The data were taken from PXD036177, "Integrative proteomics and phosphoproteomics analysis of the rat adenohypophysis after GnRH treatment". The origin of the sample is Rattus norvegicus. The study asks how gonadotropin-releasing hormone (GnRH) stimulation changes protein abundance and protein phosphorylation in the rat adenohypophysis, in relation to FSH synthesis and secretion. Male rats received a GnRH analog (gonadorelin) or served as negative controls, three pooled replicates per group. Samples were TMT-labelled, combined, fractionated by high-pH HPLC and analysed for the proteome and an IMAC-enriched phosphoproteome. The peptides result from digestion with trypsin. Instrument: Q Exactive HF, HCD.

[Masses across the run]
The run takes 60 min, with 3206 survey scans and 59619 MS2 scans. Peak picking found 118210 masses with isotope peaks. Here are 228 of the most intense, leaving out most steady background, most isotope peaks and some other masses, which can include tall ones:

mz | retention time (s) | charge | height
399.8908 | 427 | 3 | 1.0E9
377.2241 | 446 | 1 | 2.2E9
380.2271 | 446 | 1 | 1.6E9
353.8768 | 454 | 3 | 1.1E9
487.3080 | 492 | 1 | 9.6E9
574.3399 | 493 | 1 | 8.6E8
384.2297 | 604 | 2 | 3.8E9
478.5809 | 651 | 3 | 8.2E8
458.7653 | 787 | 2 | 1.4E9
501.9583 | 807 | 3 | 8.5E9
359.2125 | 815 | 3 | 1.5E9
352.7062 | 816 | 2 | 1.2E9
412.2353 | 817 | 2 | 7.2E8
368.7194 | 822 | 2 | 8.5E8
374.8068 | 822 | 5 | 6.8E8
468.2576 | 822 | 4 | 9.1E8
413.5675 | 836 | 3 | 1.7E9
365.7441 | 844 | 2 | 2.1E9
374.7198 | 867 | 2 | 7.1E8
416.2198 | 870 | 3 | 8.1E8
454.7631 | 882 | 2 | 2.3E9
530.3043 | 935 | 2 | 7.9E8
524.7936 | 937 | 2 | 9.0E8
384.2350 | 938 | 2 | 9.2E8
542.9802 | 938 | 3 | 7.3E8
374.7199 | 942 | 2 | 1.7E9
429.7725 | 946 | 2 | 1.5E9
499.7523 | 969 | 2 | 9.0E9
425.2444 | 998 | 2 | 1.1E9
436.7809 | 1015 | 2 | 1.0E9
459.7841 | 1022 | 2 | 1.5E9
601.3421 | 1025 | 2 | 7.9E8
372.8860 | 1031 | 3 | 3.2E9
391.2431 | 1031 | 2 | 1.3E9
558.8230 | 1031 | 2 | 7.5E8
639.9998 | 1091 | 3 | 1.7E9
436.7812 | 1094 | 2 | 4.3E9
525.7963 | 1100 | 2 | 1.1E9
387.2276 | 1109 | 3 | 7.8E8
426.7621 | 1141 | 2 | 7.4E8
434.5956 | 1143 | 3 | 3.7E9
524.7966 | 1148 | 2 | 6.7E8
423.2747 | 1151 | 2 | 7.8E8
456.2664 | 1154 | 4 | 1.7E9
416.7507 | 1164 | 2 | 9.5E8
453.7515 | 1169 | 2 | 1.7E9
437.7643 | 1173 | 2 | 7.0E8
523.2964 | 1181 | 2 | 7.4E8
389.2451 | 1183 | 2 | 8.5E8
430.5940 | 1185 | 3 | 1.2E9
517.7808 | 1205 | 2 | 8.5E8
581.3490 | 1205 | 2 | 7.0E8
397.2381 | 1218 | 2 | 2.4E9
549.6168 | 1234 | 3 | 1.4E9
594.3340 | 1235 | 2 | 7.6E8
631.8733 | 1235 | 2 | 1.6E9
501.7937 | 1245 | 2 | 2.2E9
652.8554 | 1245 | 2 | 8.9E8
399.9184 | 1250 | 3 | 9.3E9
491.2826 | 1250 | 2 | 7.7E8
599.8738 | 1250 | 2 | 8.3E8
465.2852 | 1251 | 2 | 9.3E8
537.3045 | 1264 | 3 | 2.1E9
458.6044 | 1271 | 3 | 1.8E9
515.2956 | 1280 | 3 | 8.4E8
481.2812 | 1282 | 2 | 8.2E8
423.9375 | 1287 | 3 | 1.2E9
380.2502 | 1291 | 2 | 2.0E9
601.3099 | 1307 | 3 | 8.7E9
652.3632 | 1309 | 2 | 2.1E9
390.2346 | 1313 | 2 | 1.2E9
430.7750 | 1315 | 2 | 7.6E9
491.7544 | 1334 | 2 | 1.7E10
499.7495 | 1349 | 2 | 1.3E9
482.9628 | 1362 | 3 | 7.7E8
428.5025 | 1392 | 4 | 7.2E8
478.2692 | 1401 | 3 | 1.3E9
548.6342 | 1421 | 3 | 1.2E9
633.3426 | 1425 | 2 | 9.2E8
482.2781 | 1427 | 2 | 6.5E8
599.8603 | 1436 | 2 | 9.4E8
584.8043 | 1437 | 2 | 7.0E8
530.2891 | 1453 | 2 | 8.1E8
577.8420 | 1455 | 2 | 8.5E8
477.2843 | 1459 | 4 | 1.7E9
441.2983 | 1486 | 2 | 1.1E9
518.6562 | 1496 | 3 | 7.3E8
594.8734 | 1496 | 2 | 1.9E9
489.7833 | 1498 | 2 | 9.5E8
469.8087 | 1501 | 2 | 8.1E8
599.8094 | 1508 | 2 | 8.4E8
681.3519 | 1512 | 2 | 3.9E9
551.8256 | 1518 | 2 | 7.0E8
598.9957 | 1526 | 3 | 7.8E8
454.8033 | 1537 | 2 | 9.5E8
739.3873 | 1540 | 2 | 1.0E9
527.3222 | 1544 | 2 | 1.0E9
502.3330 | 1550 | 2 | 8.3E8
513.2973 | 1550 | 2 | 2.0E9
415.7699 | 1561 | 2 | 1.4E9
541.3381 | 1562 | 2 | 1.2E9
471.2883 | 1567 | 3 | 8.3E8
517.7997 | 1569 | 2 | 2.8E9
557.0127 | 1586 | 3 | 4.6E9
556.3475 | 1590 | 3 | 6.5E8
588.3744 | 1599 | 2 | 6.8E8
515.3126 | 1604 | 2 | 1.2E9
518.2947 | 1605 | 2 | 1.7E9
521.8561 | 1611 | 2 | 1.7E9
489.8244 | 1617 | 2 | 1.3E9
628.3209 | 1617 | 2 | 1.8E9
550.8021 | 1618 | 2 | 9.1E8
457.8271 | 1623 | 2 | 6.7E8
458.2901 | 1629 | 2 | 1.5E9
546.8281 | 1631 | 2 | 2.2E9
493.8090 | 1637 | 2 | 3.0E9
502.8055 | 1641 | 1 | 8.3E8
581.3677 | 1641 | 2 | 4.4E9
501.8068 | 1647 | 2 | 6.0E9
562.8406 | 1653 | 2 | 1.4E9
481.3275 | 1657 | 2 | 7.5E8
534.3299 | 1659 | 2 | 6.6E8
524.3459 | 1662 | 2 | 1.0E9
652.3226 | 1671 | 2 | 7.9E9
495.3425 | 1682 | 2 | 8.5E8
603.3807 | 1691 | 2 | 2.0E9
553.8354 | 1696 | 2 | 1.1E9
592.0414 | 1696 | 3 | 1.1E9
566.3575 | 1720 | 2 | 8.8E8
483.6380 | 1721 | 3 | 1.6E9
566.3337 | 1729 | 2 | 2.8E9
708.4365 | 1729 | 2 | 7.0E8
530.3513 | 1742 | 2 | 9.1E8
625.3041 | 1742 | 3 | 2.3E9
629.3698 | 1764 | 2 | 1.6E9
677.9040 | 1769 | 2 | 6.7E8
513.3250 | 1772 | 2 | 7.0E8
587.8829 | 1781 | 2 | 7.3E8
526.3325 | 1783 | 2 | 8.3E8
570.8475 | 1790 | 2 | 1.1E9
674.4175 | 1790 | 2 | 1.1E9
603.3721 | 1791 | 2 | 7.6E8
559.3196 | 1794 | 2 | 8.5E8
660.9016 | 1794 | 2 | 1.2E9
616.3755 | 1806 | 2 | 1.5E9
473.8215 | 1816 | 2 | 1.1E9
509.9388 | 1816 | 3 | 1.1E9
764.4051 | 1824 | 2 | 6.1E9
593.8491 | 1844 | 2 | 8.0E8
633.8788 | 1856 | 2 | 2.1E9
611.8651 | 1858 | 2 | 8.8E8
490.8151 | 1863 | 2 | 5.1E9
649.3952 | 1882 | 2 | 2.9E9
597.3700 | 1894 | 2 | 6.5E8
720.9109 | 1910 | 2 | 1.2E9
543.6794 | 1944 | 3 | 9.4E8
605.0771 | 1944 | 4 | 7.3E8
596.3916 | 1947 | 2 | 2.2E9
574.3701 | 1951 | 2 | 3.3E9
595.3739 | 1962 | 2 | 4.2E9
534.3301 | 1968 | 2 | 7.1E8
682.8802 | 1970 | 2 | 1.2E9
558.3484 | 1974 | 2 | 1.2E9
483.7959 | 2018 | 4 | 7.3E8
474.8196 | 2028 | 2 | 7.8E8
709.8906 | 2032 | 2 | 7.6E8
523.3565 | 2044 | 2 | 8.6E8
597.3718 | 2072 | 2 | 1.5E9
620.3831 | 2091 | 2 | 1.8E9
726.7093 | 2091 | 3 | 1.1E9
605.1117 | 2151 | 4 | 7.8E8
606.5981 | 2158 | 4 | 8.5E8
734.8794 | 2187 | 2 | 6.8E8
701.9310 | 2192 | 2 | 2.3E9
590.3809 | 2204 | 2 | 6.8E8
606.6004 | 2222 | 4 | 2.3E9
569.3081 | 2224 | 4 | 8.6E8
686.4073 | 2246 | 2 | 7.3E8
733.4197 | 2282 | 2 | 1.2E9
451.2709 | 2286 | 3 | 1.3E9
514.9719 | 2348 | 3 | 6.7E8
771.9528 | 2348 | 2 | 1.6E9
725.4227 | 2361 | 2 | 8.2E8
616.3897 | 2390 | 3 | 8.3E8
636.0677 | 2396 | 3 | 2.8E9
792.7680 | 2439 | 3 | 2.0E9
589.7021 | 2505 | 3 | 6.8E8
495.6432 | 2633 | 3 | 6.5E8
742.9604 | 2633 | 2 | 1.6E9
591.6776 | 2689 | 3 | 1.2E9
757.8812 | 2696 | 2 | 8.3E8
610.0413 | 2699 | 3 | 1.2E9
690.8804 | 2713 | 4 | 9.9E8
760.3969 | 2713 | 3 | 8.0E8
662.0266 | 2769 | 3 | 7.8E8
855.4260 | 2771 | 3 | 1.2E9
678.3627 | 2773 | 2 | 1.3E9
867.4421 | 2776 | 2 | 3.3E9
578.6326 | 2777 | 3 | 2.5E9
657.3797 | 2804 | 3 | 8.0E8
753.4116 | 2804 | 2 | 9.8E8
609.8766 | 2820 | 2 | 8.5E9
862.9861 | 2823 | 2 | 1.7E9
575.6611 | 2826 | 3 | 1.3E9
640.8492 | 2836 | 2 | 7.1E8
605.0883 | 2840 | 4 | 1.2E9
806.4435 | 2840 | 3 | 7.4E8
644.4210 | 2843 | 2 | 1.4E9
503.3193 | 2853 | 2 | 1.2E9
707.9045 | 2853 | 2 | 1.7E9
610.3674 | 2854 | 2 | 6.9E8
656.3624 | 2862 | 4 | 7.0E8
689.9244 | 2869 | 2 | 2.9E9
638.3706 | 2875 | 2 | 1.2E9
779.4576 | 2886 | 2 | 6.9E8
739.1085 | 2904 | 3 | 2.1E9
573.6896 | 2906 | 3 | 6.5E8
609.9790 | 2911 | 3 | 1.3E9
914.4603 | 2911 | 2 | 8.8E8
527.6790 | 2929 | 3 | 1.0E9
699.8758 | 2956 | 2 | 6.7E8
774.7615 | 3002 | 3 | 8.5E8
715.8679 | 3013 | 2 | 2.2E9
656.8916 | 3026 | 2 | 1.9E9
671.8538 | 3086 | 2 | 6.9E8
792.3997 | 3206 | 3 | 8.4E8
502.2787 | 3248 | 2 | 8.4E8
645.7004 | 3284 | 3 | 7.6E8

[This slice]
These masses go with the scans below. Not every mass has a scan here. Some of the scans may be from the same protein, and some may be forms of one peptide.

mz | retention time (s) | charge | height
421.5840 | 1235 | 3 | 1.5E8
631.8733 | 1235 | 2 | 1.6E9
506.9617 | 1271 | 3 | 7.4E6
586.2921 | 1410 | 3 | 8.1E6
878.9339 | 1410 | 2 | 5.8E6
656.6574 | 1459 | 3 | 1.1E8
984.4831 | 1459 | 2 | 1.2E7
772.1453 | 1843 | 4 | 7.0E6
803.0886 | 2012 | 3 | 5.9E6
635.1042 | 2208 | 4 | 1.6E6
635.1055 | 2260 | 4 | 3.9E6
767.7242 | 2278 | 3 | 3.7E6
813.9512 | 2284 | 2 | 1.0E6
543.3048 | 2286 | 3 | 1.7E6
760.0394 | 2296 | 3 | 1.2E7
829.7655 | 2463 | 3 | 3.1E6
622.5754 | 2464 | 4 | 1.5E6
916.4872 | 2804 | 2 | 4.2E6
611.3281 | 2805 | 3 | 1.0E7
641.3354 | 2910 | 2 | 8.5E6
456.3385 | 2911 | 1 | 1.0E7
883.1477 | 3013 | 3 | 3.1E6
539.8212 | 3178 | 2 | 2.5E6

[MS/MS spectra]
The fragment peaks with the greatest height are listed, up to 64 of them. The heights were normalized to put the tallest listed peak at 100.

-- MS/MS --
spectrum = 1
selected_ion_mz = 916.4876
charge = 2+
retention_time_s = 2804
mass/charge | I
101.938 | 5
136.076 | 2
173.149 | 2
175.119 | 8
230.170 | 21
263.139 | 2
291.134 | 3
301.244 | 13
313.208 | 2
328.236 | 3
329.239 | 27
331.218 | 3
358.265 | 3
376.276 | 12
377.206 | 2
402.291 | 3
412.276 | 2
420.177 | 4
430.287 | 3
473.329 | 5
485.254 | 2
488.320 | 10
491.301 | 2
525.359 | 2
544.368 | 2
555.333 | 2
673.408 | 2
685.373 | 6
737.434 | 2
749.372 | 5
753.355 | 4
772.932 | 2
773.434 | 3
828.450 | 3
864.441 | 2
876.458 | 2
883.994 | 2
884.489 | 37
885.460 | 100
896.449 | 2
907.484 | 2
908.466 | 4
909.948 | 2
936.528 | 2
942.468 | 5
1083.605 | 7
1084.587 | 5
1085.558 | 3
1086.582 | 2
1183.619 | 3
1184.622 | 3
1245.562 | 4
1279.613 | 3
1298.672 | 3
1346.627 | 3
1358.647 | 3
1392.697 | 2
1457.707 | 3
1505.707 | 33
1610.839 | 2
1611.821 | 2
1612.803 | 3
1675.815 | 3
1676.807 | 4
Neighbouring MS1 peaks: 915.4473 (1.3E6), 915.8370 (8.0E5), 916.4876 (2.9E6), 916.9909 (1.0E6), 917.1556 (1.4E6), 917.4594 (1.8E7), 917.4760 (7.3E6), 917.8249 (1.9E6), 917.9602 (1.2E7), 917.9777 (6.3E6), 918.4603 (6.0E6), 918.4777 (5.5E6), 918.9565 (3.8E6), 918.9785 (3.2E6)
Marked peaks: 230.170 [tag ion], 331.218 [b1], 358.265 [y1-H2O], 376.276 [y1], 402.291 [a2], 412.276 [b2-H2O], 430.287 [b2], 491.301 [y2], 685.373 [b5-CH4SO], 737.434 [y4], 749.372 [b5], 884.489 [p-CH4SO²⁺], 896.449 [b6], 907.484 [p-H2O²⁺], 936.528 [y6], 1083.605 [y7], 1392.697 [b11-CH4SO]
Suggested sequence: [TMT6plex]-TVM[Oxidation]GDFAQFVDK[TMT6plex] 90%
Source protein: Albumin (Alb, P02770)
Probable co-eluting peptide: [TMT6plex]-VPEANSSWMDTVIR, 2+, precursor 917.48. Ions: 175.119 [y1], 488.320 [y4], 555.333 [b3], 1279.613 [y11], 1346.627 [b10], 1505.707 [y13]

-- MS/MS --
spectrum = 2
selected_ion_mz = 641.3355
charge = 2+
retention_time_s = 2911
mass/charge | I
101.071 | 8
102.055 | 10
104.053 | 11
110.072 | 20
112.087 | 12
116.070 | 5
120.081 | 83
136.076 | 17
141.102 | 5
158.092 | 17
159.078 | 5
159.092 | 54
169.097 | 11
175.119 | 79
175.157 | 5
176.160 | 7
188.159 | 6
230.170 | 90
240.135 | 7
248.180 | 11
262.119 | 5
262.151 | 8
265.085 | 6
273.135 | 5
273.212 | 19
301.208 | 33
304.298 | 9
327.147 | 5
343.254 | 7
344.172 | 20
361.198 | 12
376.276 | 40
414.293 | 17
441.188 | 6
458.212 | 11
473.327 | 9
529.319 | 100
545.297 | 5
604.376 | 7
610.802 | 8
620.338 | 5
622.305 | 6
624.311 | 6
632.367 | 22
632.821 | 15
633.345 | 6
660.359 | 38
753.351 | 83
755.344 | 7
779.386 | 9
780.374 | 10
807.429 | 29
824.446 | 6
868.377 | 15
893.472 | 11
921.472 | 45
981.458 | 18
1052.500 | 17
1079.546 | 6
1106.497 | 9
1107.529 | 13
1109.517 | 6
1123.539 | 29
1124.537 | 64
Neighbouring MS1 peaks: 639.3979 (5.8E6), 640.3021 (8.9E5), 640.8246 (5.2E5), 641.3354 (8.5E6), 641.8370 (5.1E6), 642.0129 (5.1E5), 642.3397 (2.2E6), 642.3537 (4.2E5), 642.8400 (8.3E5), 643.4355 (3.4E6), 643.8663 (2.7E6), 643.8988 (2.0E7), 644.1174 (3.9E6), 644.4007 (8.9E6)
Marked peaks: 104.053 [imm(M)], 112.087 [imm(R-NH3)], 120.081 [imm(F)], 158.092 [y1-NH3], 159.092 [imm(W)], 175.119 [y1], 230.170 [tag ion], 262.119 [FN internal], 273.212 [a1], 301.208 [b1], 344.172 [y2-NH3], 361.198 [y2], 414.293 [b2], 458.212 [y3-NH3], 529.319 [b3], 622.305 [y4], 632.367 [a4], 632.821 [p-NH3²⁺], 660.359 [b4], 753.351 [y5], 807.429 [b5], 868.377 [y6], 893.472 [a6], 921.472 [b6], 981.458 [y7]
Suggested sequence: [TMT6plex]-ALDMFNWR 99%
Source protein: Intraflagellar transport protein 140 homolog (Ift140, F1LY69)

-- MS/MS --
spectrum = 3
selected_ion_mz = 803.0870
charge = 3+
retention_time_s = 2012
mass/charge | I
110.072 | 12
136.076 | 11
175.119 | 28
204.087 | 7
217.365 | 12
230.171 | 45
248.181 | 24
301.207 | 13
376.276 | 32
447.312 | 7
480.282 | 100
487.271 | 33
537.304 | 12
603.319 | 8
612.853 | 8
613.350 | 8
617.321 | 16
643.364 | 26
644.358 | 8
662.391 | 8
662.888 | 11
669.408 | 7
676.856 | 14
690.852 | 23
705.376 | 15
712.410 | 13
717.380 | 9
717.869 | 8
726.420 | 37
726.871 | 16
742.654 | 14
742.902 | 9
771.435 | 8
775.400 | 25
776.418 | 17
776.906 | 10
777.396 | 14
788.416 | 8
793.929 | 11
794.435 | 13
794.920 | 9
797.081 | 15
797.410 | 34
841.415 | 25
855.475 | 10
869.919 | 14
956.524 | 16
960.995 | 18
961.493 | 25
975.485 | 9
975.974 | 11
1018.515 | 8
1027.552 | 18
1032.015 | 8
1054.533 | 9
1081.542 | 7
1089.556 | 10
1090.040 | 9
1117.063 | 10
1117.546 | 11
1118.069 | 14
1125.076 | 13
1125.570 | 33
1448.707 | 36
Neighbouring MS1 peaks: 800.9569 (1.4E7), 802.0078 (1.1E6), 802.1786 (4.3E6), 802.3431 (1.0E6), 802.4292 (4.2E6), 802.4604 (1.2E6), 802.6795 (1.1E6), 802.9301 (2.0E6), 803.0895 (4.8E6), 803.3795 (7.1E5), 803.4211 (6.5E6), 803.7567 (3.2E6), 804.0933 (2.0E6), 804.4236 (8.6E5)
Marked peaks: 175.119 [y1], 230.171 [tag ion], 301.207 [b1], 480.282 [b5²⁺], 487.271 [b3], 537.304 [b6²⁺], 617.321 [b7²⁺], 669.408 [y6], 690.852 [b8²⁺], 717.380 [b9-H2O²⁺], 717.869 [b9-NH3²⁺], 726.420 [y7], 776.906 [b10²⁺], 797.081 [p-H2O³⁺], 797.410 [p-NH3³⁺], 841.415 [b11²⁺], 855.475 [y8], 869.919 [b12²⁺], 956.524 [y9], 960.995 [y15²⁺], 961.493 [y15²⁺ iso1], 975.485 [b14²⁺], 1018.515 [y16²⁺], 1027.552 [y10], 1032.015 [b15²⁺], 1081.542 [b16²⁺], 1117.063 [b17²⁺], 1448.707 [y13]
Suggested sequence: [TMT6plex]-AADK[TMT6plex]DNC[Carbamidomethyl]FATEGPNLVAR 99%
Source protein: Albumin (Alb, P02770)

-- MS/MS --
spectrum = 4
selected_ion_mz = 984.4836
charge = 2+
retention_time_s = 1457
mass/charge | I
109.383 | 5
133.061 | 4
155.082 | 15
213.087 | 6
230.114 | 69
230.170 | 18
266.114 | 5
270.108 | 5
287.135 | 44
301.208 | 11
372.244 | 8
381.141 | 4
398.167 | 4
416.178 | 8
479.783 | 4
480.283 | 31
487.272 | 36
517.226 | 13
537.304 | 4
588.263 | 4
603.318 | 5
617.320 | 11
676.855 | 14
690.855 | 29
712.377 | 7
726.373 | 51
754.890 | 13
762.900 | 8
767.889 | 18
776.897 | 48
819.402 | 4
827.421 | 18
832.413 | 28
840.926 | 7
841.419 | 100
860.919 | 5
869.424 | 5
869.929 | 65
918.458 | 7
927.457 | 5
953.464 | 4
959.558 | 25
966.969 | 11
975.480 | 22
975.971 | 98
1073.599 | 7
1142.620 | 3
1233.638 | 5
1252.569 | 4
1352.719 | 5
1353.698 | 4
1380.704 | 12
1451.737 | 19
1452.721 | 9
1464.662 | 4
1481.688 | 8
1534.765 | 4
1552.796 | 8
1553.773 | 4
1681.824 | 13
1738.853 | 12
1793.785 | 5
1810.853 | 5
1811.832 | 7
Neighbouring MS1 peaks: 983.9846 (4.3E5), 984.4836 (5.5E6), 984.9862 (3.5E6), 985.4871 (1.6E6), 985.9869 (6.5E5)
Compared with scan 3, this peptide measures about 439.29 Da lighter. Shared peaks include scan 3's b1, b3, b7²⁺, b8²⁺, b10²⁺, b11²⁺ and b12²⁺. Shifted by that mass: scan 3's y7 to 287.135 (y3 here), y8 to 416.178 (y4 here), y9 to 517.226 (y5 here), y10 to 588.263 (y6 here).
Marked peaks: 133.061 [y1], 155.082 [GP internal], 213.087 [y2-NH3], 230.114 [y2], 230.170 [tag ion], 270.108 [y3-NH3], 287.135 [y3], 301.208 [b1], 372.244 [b2], 398.167 [y4-H2O], 416.178 [y4], 487.272 [b3], 517.226 [y5], 588.263 [y6], 617.320 [b7²⁺], 690.855 [b8²⁺], 726.373 [b9²⁺], 767.889 [b10-H2O²⁺], 776.897 [b10²⁺], 832.413 [b11-H2O²⁺], 841.419 [b11²⁺], 860.919 [b12-H2O²⁺], 869.929 [b12²⁺], 918.458 [b13²⁺], 959.558 [b5], 975.480 [p-H2O²⁺], 975.971 [p-NH3²⁺], 1073.599 [b6], 1233.638 [b7], 1380.704 [b8], 1451.737 [b9], 1464.662 [y11-NH3], 1481.688 [y11], 1534.765 [b10-H2O], 1552.796 [b10], 1681.824 [b11], 1738.853 [b12]
Suggested sequence: [TMT6plex]-AADK[TMT6plex]DNC[Carbamidomethyl]FATEGPN 99%
Source protein: Albumin (Alb, P02770)

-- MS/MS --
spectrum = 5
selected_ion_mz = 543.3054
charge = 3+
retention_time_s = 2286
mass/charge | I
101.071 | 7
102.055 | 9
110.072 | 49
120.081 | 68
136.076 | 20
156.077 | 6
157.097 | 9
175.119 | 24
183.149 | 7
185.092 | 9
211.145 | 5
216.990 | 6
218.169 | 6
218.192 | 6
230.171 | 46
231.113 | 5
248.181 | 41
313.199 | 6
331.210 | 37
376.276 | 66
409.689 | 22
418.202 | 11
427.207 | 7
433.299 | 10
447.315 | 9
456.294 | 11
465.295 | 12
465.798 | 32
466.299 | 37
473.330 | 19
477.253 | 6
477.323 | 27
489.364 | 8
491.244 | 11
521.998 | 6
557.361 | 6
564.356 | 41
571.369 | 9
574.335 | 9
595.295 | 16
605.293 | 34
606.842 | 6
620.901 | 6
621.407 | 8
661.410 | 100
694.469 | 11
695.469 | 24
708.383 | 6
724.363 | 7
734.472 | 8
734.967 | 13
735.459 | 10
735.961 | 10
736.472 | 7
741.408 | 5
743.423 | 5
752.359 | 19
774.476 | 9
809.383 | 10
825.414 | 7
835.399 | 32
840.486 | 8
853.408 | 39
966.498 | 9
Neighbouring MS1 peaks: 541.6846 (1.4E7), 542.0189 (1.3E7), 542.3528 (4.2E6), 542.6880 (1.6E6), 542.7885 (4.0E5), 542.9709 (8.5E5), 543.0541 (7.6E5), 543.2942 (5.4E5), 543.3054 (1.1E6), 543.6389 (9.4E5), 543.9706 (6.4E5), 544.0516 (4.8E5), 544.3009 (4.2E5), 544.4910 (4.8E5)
Marked peaks: 120.081 [imm(F)], 157.097 [PS-CO internal], 183.149 [LP-CO internal], 185.092 [PS internal], 211.145 [LP internal], 230.171 [tag ion], 331.210 [y4²⁺], 376.276 [y1], 477.323 [y2], 491.244 [b2], 564.356 [y3], 605.293 [b3], 661.410 [y4], 724.363 [a4], 752.359 [b4], 825.414 [a5], 835.399 [b5-H2O], 853.408 [b5], 966.498 [b6]
Suggested sequence: [TMT6plex]-TC[Carbamidomethyl]NFTLPSTK[TMT6plex] selected as M+1 99%
Source protein: WD repeat-containing protein 75 (Wdr75, A6INT4)

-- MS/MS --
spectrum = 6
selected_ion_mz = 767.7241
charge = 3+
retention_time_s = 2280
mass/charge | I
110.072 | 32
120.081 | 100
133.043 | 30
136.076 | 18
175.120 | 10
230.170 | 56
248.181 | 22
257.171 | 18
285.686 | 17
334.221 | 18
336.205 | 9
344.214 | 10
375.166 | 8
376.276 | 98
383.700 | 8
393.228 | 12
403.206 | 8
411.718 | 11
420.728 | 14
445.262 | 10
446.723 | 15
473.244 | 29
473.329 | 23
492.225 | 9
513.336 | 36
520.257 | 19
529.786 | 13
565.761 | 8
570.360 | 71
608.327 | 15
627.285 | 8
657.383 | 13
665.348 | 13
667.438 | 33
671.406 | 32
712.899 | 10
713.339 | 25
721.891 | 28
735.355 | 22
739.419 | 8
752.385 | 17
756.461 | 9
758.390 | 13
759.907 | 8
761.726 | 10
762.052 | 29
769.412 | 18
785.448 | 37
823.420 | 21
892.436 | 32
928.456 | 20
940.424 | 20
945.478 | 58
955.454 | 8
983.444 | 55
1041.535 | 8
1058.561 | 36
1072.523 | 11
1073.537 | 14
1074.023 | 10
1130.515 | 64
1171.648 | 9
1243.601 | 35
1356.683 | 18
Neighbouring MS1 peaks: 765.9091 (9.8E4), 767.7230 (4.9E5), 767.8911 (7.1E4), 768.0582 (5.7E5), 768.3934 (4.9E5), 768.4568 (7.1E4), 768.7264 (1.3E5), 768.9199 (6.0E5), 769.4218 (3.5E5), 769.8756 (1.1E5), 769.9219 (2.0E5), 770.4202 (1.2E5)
Marked peaks: 110.072 [imm(H)], 120.081 [imm(F)], 133.043 [imm(C(cam))], 136.076 [imm(Y)], 230.170 [tag ion], 257.171 [y2²⁺], 336.205 [y4²⁺], 344.214 [b1], 376.276 [y1], 393.228 [y5²⁺], 445.262 [b2], 473.244 [y6²⁺], 513.336 [y2], 529.786 [y7²⁺], 570.360 [y3], 608.327 [b3], 665.348 [b4], 671.406 [y4], 761.726 [p-H2O³⁺], 762.052 [p-NH3³⁺], 785.448 [y5], 823.420 [b6], 928.456 [y6-NH3], 945.478 [y6], 955.454 [a7], 983.444 [b7], 1041.535 [y7-NH3], 1058.561 [y7], 1130.515 [b8], 1171.648 [y8], 1243.601 [b9], 1356.683 [b10]
Suggested sequence: [TMT6plex]-NTYGTGC[Carbamidomethyl]FLLC[Carbamidomethyl]NTGHK[TMT6plex] 99%
Source protein: Glycerol kinase (Gk, Q63060)

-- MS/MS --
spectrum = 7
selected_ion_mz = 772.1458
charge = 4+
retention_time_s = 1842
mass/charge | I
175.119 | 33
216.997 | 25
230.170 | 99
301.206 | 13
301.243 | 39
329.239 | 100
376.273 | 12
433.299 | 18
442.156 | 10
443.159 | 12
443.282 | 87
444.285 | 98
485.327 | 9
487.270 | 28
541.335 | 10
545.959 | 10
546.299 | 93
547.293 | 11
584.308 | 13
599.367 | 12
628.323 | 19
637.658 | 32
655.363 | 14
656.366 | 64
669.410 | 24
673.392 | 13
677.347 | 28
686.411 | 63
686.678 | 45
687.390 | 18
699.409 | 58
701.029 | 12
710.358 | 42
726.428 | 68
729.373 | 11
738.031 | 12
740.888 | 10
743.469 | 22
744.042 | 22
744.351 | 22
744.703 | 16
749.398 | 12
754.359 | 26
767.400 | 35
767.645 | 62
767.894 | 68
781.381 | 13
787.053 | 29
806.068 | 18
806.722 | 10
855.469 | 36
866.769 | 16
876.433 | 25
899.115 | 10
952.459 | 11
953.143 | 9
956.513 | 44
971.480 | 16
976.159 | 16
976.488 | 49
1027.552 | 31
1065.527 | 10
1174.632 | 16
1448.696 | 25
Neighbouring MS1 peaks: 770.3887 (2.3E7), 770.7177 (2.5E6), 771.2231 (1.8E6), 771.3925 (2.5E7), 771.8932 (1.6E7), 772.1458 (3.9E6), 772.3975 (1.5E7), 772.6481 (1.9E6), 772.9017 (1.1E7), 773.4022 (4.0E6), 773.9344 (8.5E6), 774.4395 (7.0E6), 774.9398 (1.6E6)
Marked peaks: 175.119 [y1], 230.170 [tag ion], 546.299 [b8³⁺], 584.308 [b9³⁺], 637.658 [b10³⁺], 669.410 [y6], 686.678 [b11³⁺], 710.358 [b12³⁺], 726.428 [y7], 744.042 [b13³⁺], 767.400 [p-H2O⁴⁺], 767.645 [p-NH3⁴⁺], 767.894 [p-NH3⁴⁺ iso1], 787.053 [b14³⁺], 806.068 [b15³⁺], 855.469 [y8], 876.433 [b17³⁺], 899.115 [y20³⁺], 956.513 [y9], 1027.552 [y10], 1174.632 [y11], 1448.696 [y13]
Suggested sequence: [TMT6plex]-C[Carbamidomethyl]C[Carbamidomethyl]K[TMT6plex]AADK[TMT6plex]DNC[Carbamidomethyl]FATEGPNLVAR selected as M+1 40%; or [TMT6plex]-C[Carbamidomethyl]C[Carbamidomethyl]K[TMT6plex]AADK[TMT6plex]DN[Deamidated]C[Carbamidomethyl]FATEGPNLVAR 25%
A deamidated peptide is hard to tell from a heavier isotope of the unmodified one.
Source protein: Albumin (Alb, P02770), if the peptide is right

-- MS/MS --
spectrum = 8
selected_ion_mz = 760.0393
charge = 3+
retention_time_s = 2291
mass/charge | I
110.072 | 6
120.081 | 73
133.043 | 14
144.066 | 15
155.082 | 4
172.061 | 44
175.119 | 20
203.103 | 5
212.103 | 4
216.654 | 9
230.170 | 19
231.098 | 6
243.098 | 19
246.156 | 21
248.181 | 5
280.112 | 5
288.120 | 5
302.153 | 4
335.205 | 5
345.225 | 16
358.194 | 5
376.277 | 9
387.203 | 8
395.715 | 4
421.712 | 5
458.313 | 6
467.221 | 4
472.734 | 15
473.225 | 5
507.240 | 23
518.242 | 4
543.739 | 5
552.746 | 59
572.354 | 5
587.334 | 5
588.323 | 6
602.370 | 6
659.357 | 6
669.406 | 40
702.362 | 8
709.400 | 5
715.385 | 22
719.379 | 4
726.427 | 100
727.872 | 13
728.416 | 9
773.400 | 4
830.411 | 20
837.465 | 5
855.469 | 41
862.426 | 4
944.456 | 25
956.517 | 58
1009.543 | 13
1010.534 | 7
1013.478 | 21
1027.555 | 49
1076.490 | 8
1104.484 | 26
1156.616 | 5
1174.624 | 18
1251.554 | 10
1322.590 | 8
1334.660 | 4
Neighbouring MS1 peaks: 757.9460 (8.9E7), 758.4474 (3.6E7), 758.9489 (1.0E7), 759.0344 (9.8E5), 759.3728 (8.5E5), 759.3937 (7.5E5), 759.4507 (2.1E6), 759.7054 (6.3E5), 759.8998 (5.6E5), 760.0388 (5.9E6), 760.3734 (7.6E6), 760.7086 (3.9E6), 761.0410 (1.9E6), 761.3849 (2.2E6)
Against scan 3, this peptide measures about 129.14 Da lighter. Shared peaks include scan 3's y1, y6, y7, y8, y9 and y10. Shifted by that mass, divided by the ion's charge: that scan's b6²⁺ to 472.734, b7²⁺ to 552.746.
Marked peaks: 120.081 [imm(F)], 133.043 [imm(C(cam))], 155.082 [GP internal], 175.119 [y1], 203.103 [TE-CO internal], 212.103 [PN internal], 230.170 [tag ion], 231.098 [TE internal], 246.156 [y2], 288.120 [TEG internal], 335.205 [y6²⁺], 345.225 [y3], 358.194 [b4²⁺], 458.313 [y4], 472.734 [b6²⁺], 543.739 [b7-H2O²⁺], 552.746 [b7²⁺], 572.354 [y5], 669.406 [y6], 709.400 [y7-NH3], 715.385 [b4], 726.427 [y7], 830.411 [b5], 837.465 [y8-H2O], 855.469 [y8], 944.456 [b6], 956.517 [y9], 1009.543 [y10-H2O], 1010.534 [y10-NH3], 1027.555 [y10], 1076.490 [a7], 1104.484 [b7], 1156.616 [y11-H2O], 1174.624 [y11], 1251.554 [b8], 1322.590 [b9], 1334.660 [y12]
Suggested sequence: [TMT6plex]-AADK[Succinyl]DNC[Carbamidomethyl]FATEGPNLVAR 90%
Source protein: Albumin (Alb, P02770)

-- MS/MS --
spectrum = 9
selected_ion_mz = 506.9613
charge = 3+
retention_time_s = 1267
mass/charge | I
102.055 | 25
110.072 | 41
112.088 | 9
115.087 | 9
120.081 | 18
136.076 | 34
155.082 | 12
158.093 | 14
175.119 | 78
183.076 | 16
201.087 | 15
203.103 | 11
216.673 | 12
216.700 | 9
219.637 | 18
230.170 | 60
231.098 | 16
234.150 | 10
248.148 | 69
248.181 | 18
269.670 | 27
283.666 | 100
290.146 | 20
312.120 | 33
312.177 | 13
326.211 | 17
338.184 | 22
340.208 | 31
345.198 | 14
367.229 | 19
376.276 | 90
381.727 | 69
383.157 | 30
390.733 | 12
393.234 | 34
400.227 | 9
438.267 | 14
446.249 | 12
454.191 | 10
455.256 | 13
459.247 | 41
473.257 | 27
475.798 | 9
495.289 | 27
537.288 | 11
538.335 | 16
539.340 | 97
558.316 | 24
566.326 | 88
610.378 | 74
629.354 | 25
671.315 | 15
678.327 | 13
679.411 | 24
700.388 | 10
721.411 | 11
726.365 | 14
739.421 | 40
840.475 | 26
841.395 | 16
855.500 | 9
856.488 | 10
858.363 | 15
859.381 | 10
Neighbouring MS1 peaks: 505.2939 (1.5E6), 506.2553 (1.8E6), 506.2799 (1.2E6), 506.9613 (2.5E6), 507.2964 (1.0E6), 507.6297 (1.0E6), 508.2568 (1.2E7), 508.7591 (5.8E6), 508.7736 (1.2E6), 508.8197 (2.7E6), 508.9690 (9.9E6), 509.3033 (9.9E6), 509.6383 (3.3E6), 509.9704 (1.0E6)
Marked peaks: 102.055 [imm(E)], 110.072 [imm(H)], 136.076 [imm(Y)], 183.076 [EA-H2O internal], 201.087 [EA internal], 203.103 [TE-CO internal], 219.637 [b2²⁺], 230.170 [tag ion], 231.098 [TE internal], 248.148 [b3²⁺], 283.666 [b4²⁺], 340.208 [b5²⁺], 376.276 [y1], 381.727 [b6-H2O²⁺], 390.733 [b6²⁺], 438.267 [b2], 446.249 [b7-H2O²⁺], 455.256 [b7²⁺], 495.289 [b3], 538.335 [a4], 539.340 [y2], 566.326 [b4], 610.378 [y3], 679.411 [b5], 721.411 [y4-H2O], 739.421 [y4], 840.475 [y5]
Suggested sequence: [TMT6plex]-AHGALTEAYK[TMT6plex] 98%
Source protein: Intraflagellar transport protein 140 homolog (Ift140, F1LY69)

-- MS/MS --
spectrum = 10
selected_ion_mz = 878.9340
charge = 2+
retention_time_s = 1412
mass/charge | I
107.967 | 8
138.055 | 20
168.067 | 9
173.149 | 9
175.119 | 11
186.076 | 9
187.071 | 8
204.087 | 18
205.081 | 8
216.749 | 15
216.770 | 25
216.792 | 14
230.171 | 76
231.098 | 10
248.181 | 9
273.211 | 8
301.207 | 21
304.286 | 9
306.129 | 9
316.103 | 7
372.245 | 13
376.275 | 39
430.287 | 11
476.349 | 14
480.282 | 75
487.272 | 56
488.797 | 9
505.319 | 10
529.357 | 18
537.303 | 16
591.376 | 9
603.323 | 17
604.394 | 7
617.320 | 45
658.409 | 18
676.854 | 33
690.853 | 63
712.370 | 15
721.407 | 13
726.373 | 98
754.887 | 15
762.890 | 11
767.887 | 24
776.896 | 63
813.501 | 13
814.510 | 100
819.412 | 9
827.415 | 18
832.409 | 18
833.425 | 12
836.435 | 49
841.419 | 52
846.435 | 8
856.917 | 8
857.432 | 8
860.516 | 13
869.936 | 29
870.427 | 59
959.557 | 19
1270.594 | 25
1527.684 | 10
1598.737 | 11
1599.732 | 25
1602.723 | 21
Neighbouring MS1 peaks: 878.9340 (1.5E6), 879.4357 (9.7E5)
Against scan 4, this peptide measures about 211.10 Da lighter. Recurring here: scan 4's b2, b3, b5, b7²⁺, b8²⁺, b9²⁺, b10²⁺ and b11²⁺. Shifted by that mass: scan 4's y4 to 205.081 (y2 here), y5 to 306.129 (y3 here), y11 to 1270.594 (y9 here).
Marked peaks: 187.071 [y2-H2O], 205.081 [y2], 230.171 [tag ion], 231.098 [TE internal], 273.211 [a1], 301.207 [b1], 306.129 [y3], 372.245 [b2], 487.272 [b3], 537.303 [b6²⁺], 617.320 [b7²⁺], 690.853 [b8²⁺], 726.373 [b9²⁺], 767.887 [b10-H2O²⁺], 776.896 [b10²⁺], 832.409 [b11-H2O²⁺], 841.419 [b11²⁺], 869.936 [p-H2O²⁺], 870.427 [p-NH3²⁺], 959.557 [b5], 1270.594 [y9]
Suggested sequence: [TMT6plex]-AADK[TMT6plex]DNC[Carbamidomethyl]FATEG 99%
Source protein: Albumin (Alb, P02770)

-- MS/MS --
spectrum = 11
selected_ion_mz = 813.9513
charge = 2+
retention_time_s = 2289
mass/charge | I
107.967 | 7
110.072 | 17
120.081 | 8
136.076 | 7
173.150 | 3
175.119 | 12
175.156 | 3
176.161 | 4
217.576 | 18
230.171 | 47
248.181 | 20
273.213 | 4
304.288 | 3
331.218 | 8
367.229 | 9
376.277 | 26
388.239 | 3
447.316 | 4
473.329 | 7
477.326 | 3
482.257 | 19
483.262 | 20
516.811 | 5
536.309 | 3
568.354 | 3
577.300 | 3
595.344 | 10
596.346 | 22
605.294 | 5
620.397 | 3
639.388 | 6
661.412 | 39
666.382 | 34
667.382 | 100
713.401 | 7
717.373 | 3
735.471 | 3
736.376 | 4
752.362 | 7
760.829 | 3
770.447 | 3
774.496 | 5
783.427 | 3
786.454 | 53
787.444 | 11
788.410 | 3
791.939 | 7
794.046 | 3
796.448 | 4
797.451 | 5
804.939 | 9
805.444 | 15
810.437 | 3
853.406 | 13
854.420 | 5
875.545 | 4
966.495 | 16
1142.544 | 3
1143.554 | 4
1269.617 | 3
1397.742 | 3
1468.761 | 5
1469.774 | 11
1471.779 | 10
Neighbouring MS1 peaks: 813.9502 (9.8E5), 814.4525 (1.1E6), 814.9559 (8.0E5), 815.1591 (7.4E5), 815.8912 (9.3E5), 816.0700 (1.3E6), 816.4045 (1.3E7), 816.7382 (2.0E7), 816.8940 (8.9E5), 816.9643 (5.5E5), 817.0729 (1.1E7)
Marked peaks: 120.081 [imm(F)], 230.171 [tag ion], 331.218 [b1], 376.277 [y1], 477.326 [y2], 577.300 [a3], 605.294 [b3], 661.412 [y4], 752.362 [b4], 774.496 [y5], 804.939 [p-H2O²⁺], 805.444 [p-NH3²⁺], 853.406 [b5], 875.545 [y6], 966.495 [b6]
Suggested sequence: [TMT6plex]-TC[Carbamidomethyl]NFTLPSTK[TMT6plex] 99%
Source protein: WD repeat-containing protein 75 (Wdr75, A6INT4)

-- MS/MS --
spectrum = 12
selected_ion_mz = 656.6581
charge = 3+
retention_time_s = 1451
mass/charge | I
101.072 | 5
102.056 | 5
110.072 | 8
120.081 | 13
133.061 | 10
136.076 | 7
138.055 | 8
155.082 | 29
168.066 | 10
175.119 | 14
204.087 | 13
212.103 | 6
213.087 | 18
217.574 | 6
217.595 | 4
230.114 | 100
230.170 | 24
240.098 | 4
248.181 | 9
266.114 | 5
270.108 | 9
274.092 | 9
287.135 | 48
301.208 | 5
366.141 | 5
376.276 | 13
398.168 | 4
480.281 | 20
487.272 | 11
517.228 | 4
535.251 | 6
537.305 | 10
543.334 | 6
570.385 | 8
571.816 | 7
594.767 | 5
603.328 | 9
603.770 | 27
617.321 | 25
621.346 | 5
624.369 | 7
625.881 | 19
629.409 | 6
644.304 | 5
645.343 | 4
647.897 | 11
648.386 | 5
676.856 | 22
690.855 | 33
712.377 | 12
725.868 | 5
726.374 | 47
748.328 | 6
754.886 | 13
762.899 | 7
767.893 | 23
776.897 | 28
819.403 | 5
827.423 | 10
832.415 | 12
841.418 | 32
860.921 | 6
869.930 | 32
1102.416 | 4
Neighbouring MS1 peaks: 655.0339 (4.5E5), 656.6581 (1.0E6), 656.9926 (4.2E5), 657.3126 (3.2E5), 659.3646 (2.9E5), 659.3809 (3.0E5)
Same neutral mass as scan 4, in a different charge state and at about the same time. The peaks in common include that scan's b9²⁺, b10²⁺, b11²⁺, b12²⁺, y1, y2, y3 and y5.
Marked peaks: 102.056 [imm(E)], 120.081 [imm(F)], 133.061 [y1], 155.082 [GP internal], 212.103 [y2-H2O], 213.087 [y2-NH3], 230.114 [y2], 230.170 [tag ion], 270.108 [y3-NH3], 287.135 [y3], 301.208 [b1], 398.168 [y4-H2O], 480.281 [b5²⁺], 487.272 [b3], 517.228 [y5], 537.305 [b6²⁺], 617.321 [b7²⁺], 690.855 [b8²⁺], 726.374 [b9²⁺], 767.893 [b10-H2O²⁺], 776.897 [b10²⁺], 832.415 [b11-H2O²⁺], 841.418 [b11²⁺], 860.921 [b12-H2O²⁺], 869.930 [b12²⁺]
Suggested sequence: [TMT6plex]-AADK[TMT6plex]DNC[Carbamidomethyl]FATEGPN 99%
Source protein: Albumin (Alb, P02770)

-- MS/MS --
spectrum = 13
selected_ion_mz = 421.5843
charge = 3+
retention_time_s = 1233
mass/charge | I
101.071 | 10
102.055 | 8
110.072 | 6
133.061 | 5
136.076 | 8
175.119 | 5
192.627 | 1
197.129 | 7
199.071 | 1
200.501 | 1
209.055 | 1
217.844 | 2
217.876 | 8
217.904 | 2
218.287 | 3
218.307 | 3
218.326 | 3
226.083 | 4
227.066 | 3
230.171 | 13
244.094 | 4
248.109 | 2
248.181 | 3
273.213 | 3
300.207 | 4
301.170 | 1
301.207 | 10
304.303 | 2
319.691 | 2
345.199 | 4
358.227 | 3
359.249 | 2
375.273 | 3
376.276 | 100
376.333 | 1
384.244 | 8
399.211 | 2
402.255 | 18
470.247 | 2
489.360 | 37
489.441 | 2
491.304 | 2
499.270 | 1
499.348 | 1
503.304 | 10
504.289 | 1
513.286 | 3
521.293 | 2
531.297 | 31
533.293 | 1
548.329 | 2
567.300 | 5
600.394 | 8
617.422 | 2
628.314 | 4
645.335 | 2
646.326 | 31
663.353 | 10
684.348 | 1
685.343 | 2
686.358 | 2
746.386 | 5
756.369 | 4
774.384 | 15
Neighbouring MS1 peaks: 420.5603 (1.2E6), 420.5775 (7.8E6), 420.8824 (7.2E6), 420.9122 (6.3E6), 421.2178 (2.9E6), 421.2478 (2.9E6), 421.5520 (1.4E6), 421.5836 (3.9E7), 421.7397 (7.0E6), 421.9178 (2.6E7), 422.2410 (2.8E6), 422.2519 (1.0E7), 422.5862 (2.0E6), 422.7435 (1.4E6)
Marked peaks: 101.071 [imm(Q)], 102.055 [imm(E)], 230.171 [tag ion], 244.094 [DQ internal], 273.213 [a1], 301.207 [b1], 359.249 [y1-NH3], 376.276 [y1], 384.244 [b2-H2O], 402.255 [b2], 489.360 [y2], 503.304 [a3], 513.286 [b3-H2O], 531.297 [b3], 600.394 [y3-NH3], 617.422 [y3], 628.314 [b4-H2O], 646.326 [b4], 746.386 [a5], 756.369 [b5-H2O], 774.384 [b5]
Suggested sequence: [TMT6plex]-ATEDQLK[TMT6plex] 95%
Source protein: Albumin (Alb, P02770)

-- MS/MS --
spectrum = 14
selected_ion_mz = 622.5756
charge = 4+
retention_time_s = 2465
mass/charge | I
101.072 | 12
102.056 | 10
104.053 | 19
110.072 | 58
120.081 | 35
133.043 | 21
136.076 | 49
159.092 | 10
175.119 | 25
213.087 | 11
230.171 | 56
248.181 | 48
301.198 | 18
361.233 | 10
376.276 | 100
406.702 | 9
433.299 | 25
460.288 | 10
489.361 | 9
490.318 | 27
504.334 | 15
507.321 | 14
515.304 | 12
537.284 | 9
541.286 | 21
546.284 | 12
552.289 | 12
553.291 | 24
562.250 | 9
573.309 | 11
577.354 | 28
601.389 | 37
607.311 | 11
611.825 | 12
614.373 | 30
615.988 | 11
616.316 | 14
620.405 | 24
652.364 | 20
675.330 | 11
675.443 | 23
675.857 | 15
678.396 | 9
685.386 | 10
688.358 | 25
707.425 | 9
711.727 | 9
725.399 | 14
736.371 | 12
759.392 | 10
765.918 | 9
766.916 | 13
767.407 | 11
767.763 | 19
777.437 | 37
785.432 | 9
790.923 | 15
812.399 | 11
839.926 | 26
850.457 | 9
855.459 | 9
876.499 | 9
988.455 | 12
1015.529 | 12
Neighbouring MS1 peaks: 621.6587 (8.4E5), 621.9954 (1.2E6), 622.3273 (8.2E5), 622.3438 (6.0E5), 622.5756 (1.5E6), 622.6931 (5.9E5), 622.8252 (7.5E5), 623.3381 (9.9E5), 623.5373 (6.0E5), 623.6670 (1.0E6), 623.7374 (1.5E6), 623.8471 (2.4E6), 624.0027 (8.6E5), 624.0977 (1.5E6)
Marked peaks: 101.072 [imm(Q)], 104.053 [imm(M)], 110.072 [imm(H)], 133.043 [imm(C(cam))], 230.171 [tag ion], 376.276 [y1], 490.318 [y2], 546.284 [b8-H2O²⁺], 562.250 [b3], 577.354 [y3], 611.825 [b9²⁺], 675.330 [b4], 675.857 [b10²⁺], 678.396 [y4], 725.399 [b11²⁺], 839.926 [b14²⁺]
Suggested sequence: [TMT6plex]-DC[Carbamidomethyl]GIPLSHLQVDGGMTSNK[TMT6plex] 99%
Source protein: Glycerol kinase (Gk, Q63060)
Probable co-eluting peptide: [TMT6plex]-LGDVYVNDAFGTAHR, 3+, precursor 621.99. Ions: 175.119 [y1], 515.304 [b3], 541.286 [y5], 614.373 [b4], 688.358 [y6], 759.392 [y7], 777.437 [b5], 876.499 [b6], 988.455 [y9]

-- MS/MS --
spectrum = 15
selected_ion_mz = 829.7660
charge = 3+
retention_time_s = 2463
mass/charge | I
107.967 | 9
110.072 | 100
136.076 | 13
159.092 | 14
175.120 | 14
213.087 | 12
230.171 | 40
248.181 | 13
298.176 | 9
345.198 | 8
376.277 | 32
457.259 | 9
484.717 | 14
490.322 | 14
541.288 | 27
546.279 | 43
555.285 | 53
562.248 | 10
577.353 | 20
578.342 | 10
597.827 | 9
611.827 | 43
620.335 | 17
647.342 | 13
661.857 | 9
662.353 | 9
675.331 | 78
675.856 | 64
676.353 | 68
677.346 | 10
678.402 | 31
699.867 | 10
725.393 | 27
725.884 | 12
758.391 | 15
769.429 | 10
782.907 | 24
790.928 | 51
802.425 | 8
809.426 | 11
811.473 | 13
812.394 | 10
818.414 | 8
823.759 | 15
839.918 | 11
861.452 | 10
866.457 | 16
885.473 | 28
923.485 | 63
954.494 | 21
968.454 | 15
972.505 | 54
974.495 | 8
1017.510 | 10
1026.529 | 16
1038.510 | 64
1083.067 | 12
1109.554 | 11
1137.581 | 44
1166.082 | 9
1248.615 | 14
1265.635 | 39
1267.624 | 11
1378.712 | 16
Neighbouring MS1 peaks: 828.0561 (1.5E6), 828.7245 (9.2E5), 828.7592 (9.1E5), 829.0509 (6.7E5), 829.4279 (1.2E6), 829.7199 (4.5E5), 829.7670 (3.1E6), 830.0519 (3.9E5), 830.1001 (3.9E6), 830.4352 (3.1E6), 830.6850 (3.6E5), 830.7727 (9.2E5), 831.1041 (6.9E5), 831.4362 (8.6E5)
The same neutral mass as scan 14, in a different charge state and at about the same time. The peaks in common include that scan's b9²⁺, b10²⁺, b11²⁺, b14²⁺, y1, y2, y3 and y4.
Marked peaks: 110.072 [imm(H)], 230.171 [tag ion], 298.176 [PLS internal], 345.198 [b1], 376.277 [y1], 490.322 [y2], 546.279 [b8-H2O²⁺], 555.285 [b8²⁺], 562.248 [b3], 577.353 [y3], 611.827 [b9²⁺], 647.342 [a4], 675.331 [b4], 675.856 [b10²⁺], 676.353 [b10²⁺ iso1], 678.402 [y4], 725.393 [b11²⁺], 758.391 [y12²⁺], 782.907 [b12²⁺], 823.759 [p-H2O³⁺], 839.918 [b14²⁺], 866.457 [y6], 885.473 [b6], 923.485 [y7], 954.494 [b7-H2O], 972.505 [b7], 1038.510 [y8], 1109.554 [b8], 1137.581 [y9], 1248.615 [y10-NH3], 1265.635 [y10], 1378.712 [y11]
Suggested sequence: [TMT6plex]-DC[Carbamidomethyl]GIPLSHLQVDGGMTSNK[TMT6plex] 99%
Source protein: Glycerol kinase (Gk, Q63060)

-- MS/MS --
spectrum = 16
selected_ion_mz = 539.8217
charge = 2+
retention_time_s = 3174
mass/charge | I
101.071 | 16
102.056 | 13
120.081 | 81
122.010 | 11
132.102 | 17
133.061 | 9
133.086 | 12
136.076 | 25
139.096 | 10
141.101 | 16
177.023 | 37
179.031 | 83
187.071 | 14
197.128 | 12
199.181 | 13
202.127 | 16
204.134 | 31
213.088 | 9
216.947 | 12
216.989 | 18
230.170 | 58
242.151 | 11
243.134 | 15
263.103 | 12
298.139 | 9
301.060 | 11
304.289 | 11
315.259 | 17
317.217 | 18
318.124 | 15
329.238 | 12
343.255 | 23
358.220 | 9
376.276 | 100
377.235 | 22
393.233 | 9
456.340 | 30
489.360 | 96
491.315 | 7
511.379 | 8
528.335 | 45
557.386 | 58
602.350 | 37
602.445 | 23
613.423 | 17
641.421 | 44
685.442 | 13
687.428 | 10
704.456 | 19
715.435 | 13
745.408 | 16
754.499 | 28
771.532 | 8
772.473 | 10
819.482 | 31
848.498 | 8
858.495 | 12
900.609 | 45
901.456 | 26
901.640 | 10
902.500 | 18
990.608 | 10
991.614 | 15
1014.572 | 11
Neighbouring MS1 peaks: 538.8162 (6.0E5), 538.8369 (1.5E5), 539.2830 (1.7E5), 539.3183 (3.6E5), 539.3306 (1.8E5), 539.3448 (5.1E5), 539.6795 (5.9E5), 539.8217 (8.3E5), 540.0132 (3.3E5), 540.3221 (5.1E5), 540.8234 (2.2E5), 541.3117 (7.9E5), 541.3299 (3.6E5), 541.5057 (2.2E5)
Marked peaks: none
Suggested sequence: unknown

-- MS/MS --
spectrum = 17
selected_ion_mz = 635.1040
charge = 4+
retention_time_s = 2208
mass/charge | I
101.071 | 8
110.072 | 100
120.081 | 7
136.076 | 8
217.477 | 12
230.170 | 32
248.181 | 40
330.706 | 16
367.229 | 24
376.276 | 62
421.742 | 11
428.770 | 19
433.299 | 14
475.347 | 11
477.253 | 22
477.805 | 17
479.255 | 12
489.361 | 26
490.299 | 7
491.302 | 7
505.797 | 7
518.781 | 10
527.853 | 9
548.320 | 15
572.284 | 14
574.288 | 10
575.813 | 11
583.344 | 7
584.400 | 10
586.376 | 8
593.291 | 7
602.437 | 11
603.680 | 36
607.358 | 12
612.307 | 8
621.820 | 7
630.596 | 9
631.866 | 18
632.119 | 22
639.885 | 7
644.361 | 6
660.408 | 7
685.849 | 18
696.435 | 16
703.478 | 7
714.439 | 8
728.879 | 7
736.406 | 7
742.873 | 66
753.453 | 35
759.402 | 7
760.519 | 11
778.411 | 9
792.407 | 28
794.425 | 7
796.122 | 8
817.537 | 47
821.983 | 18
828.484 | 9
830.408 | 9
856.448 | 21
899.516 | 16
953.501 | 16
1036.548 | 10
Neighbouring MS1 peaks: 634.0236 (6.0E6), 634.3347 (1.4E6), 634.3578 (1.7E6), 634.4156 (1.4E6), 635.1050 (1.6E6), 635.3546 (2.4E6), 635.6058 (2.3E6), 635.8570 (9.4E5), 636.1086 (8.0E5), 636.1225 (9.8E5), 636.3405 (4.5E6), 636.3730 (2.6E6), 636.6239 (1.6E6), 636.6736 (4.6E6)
Marked peaks: 110.072 [imm(H)], 230.170 [tag ion], 376.276 [y1], 421.742 [b5²⁺], 477.805 [y7²⁺], 479.255 [b6²⁺], 489.361 [y2], 572.284 [b8²⁺], 574.288 [b14³⁺], 593.291 [b15³⁺], 602.437 [y3], 612.307 [b16³⁺], 621.820 [b9²⁺], 630.596 [p-H2O⁴⁺], 685.849 [b11²⁺], 742.873 [b12²⁺], 760.519 [y5], 792.407 [b13²⁺], 817.537 [y6]
Suggested sequence: [TMT6plex]-IMRPDDAN[Deamidated]VAGNVHGGTILK[TMT6plex] 95%
Source protein: Cytosolic acyl coenzyme A thioester hydrolase (Acot7, Q64559)

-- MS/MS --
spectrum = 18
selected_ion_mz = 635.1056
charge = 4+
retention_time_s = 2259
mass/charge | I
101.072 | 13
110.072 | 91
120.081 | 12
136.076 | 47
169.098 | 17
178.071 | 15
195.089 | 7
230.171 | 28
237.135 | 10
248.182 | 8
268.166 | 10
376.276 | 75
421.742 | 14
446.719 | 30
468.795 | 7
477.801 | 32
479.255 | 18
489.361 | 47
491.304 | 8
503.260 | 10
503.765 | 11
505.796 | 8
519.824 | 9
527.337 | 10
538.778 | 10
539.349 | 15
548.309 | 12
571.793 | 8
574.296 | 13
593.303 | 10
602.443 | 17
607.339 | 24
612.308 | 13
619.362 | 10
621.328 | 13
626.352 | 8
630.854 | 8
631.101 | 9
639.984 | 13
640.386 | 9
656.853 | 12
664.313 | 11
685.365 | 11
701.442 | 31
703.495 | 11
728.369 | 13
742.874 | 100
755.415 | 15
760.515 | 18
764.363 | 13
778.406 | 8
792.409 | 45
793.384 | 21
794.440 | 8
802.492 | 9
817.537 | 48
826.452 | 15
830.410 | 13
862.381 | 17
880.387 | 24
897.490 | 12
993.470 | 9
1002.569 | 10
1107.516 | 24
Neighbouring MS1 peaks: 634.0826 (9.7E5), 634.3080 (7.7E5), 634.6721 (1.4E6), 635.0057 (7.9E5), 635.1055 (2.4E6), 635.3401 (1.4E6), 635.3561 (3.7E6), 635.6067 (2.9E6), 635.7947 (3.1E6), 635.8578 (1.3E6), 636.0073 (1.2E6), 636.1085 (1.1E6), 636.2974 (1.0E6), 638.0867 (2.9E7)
The same precursor as scan 17. A modification may sit on another residue here, which would move the fragments between the two sites. The peaks in common include scan 17's b15³⁺, b16³⁺, y1, y2, y3, y5, y6 and y7²⁺.
Marked peaks: 110.072 [imm(H)], 195.089 [HG internal], 230.171 [tag ion], 237.135 [VH internal], 376.276 [y1], 421.742 [b5²⁺], 468.795 [y7-H2O²⁺], 477.801 [y7²⁺], 479.255 [b6²⁺], 489.361 [y2], 527.337 [y8²⁺], 571.793 [b8²⁺], 574.296 [b14³⁺], 593.303 [b15³⁺], 602.443 [y3], 612.308 [b16³⁺], 621.328 [b9²⁺], 630.854 [p-NH3⁴⁺], 631.101 [p-NH3⁴⁺ iso1], 656.853 [b10²⁺], 685.365 [b11²⁺], 703.495 [y4], 742.874 [b12²⁺], 760.515 [y5], 792.409 [b13²⁺], 817.537 [y6]
Suggested sequence: [TMT6plex]-IMRPDDANVAGN[Deamidated]VHGGTILK[TMT6plex] 98%
Source protein: Cytosolic acyl coenzyme A thioester hydrolase (Acot7, Q64559)

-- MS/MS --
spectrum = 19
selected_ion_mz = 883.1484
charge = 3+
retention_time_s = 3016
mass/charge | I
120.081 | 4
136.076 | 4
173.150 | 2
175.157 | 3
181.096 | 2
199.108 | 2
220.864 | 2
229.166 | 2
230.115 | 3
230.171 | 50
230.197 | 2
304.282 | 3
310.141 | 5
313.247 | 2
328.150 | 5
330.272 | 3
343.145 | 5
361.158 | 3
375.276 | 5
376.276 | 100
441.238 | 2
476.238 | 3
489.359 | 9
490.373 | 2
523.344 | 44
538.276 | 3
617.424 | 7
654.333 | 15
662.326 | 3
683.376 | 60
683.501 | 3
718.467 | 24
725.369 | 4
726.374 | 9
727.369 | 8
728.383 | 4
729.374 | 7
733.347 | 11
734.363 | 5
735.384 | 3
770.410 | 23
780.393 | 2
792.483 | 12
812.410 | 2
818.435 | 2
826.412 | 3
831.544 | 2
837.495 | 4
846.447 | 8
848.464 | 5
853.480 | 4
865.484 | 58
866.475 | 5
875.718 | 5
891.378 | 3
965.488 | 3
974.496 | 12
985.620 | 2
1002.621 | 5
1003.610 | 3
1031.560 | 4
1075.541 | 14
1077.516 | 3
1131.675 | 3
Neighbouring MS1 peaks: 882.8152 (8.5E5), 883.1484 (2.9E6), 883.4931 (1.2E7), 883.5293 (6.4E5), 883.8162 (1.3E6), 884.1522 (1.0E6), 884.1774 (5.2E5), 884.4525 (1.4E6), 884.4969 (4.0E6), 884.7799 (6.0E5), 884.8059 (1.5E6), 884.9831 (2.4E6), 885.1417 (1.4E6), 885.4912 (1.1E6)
Marked peaks: 230.171 [tag ion], 310.141 [PTE-H2O internal], 328.150 [PTE internal], 376.276 [y1], 441.238 [PTEL internal], 476.238 [b2], 489.359 [y2], 617.424 [y3], 662.326 [b3], 718.467 [y4], 733.347 [b4], 831.544 [y5], 846.447 [b5], 974.496 [b6], 1002.621 [y7], 1075.541 [b7], 1131.675 [y8]
Suggested sequence: [TMT6plex]-DMWALQTPTELEGNITQIK[TMT6plex] selected as M+1 99%
Source protein: Intraflagellar transport protein 140 homolog (Ift140, F1LY69)

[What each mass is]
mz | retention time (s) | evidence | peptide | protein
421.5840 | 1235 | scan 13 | [TMT6plex]-ATEDQLK[TMT6plex] | Alb
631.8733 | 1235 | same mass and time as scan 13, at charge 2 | [TMT6plex]-ATEDQLK[TMT6plex] | Alb
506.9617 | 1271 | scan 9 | [TMT6plex]-AHGALTEAYK[TMT6plex] | Ift140
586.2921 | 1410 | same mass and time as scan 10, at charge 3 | [TMT6plex]-AADK[TMT6plex]DNC[Carbamidomethyl]FATEG | Alb
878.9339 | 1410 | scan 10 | [TMT6plex]-AADK[TMT6plex]DNC[Carbamidomethyl]FATEG | Alb
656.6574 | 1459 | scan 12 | [TMT6plex]-AADK[TMT6plex]DNC[Carbamidomethyl]FATEGPN | Alb
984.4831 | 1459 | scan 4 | [TMT6plex]-AADK[TMT6plex]DNC[Carbamidomethyl]FATEGPN | Alb
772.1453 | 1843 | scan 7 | [TMT6plex]-C[Carbamidomethyl]C[Carbamidomethyl]K[TMT6plex]AADK[TMT6plex]DNC[Carbamidomethyl]FATEGPNLVAR selected as M+1 (only a guess) | Alb, if the peptide is right
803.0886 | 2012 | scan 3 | [TMT6plex]-AADK[TMT6plex]DNC[Carbamidomethyl]FATEGPNLVAR | Alb
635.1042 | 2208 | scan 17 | [TMT6plex]-IMRPDDAN[Deamidated]VAGNVHGGTILK[TMT6plex] | Acot7
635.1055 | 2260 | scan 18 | [TMT6plex]-IMRPDDANVAGN[Deamidated]VHGGTILK[TMT6plex] | Acot7
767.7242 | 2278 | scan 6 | [TMT6plex]-NTYGTGC[Carbamidomethyl]FLLC[Carbamidomethyl]NTGHK[TMT6plex] | Gk
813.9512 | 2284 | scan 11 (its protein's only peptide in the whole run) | [TMT6plex]-TC[Carbamidomethyl]NFTLPSTK[TMT6plex] | Wdr75 (rests on one peptide)
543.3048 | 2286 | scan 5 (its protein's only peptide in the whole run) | [TMT6plex]-TC[Carbamidomethyl]NFTLPSTK[TMT6plex] selected as M+1 | Wdr75 (rests on one peptide)
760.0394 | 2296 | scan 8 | [TMT6plex]-AADK[Succinyl]DNC[Carbamidomethyl]FATEGPNLVAR | Alb
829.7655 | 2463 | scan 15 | [TMT6plex]-DC[Carbamidomethyl]GIPLSHLQVDGGMTSNK[TMT6plex] | Gk
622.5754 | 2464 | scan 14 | [TMT6plex]-DC[Carbamidomethyl]GIPLSHLQVDGGMTSNK[TMT6plex] | Gk
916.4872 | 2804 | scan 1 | [TMT6plex]-TVM[Oxidation]GDFAQFVDK[TMT6plex] | Alb
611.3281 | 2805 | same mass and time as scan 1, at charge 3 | [TMT6plex]-TVM[Oxidation]GDFAQFVDK[TMT6plex] | Alb
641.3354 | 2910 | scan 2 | [TMT6plex]-ALDMFNWR | Ift140
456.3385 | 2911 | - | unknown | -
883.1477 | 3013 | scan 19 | [TMT6plex]-DMWALQTPTELEGNITQIK[TMT6plex] selected as M+1 | Ift140
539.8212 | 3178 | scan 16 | unknown | -

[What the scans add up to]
- Scans 1, 3, 4, 8, 10, 12 and 13: 5 peptides of Albumin (Alb, P02770). These scans cover residues 563-581 and 585-602 of its 608 residues. Scan 7 may belong here too.
- Scans 2, 9 and 19: 3 peptides of Intraflagellar transport protein 140 homolog (Ift140, F1LY69). These scans cover residues 180-187, 367-385 and 1304-1313 of its 1463 residues.
- Scans 6, 14 and 15: 2 peptides of Glycerol kinase (Gk, Q63060). These scans cover residues 283-298 and 420-438 of its 559 residues.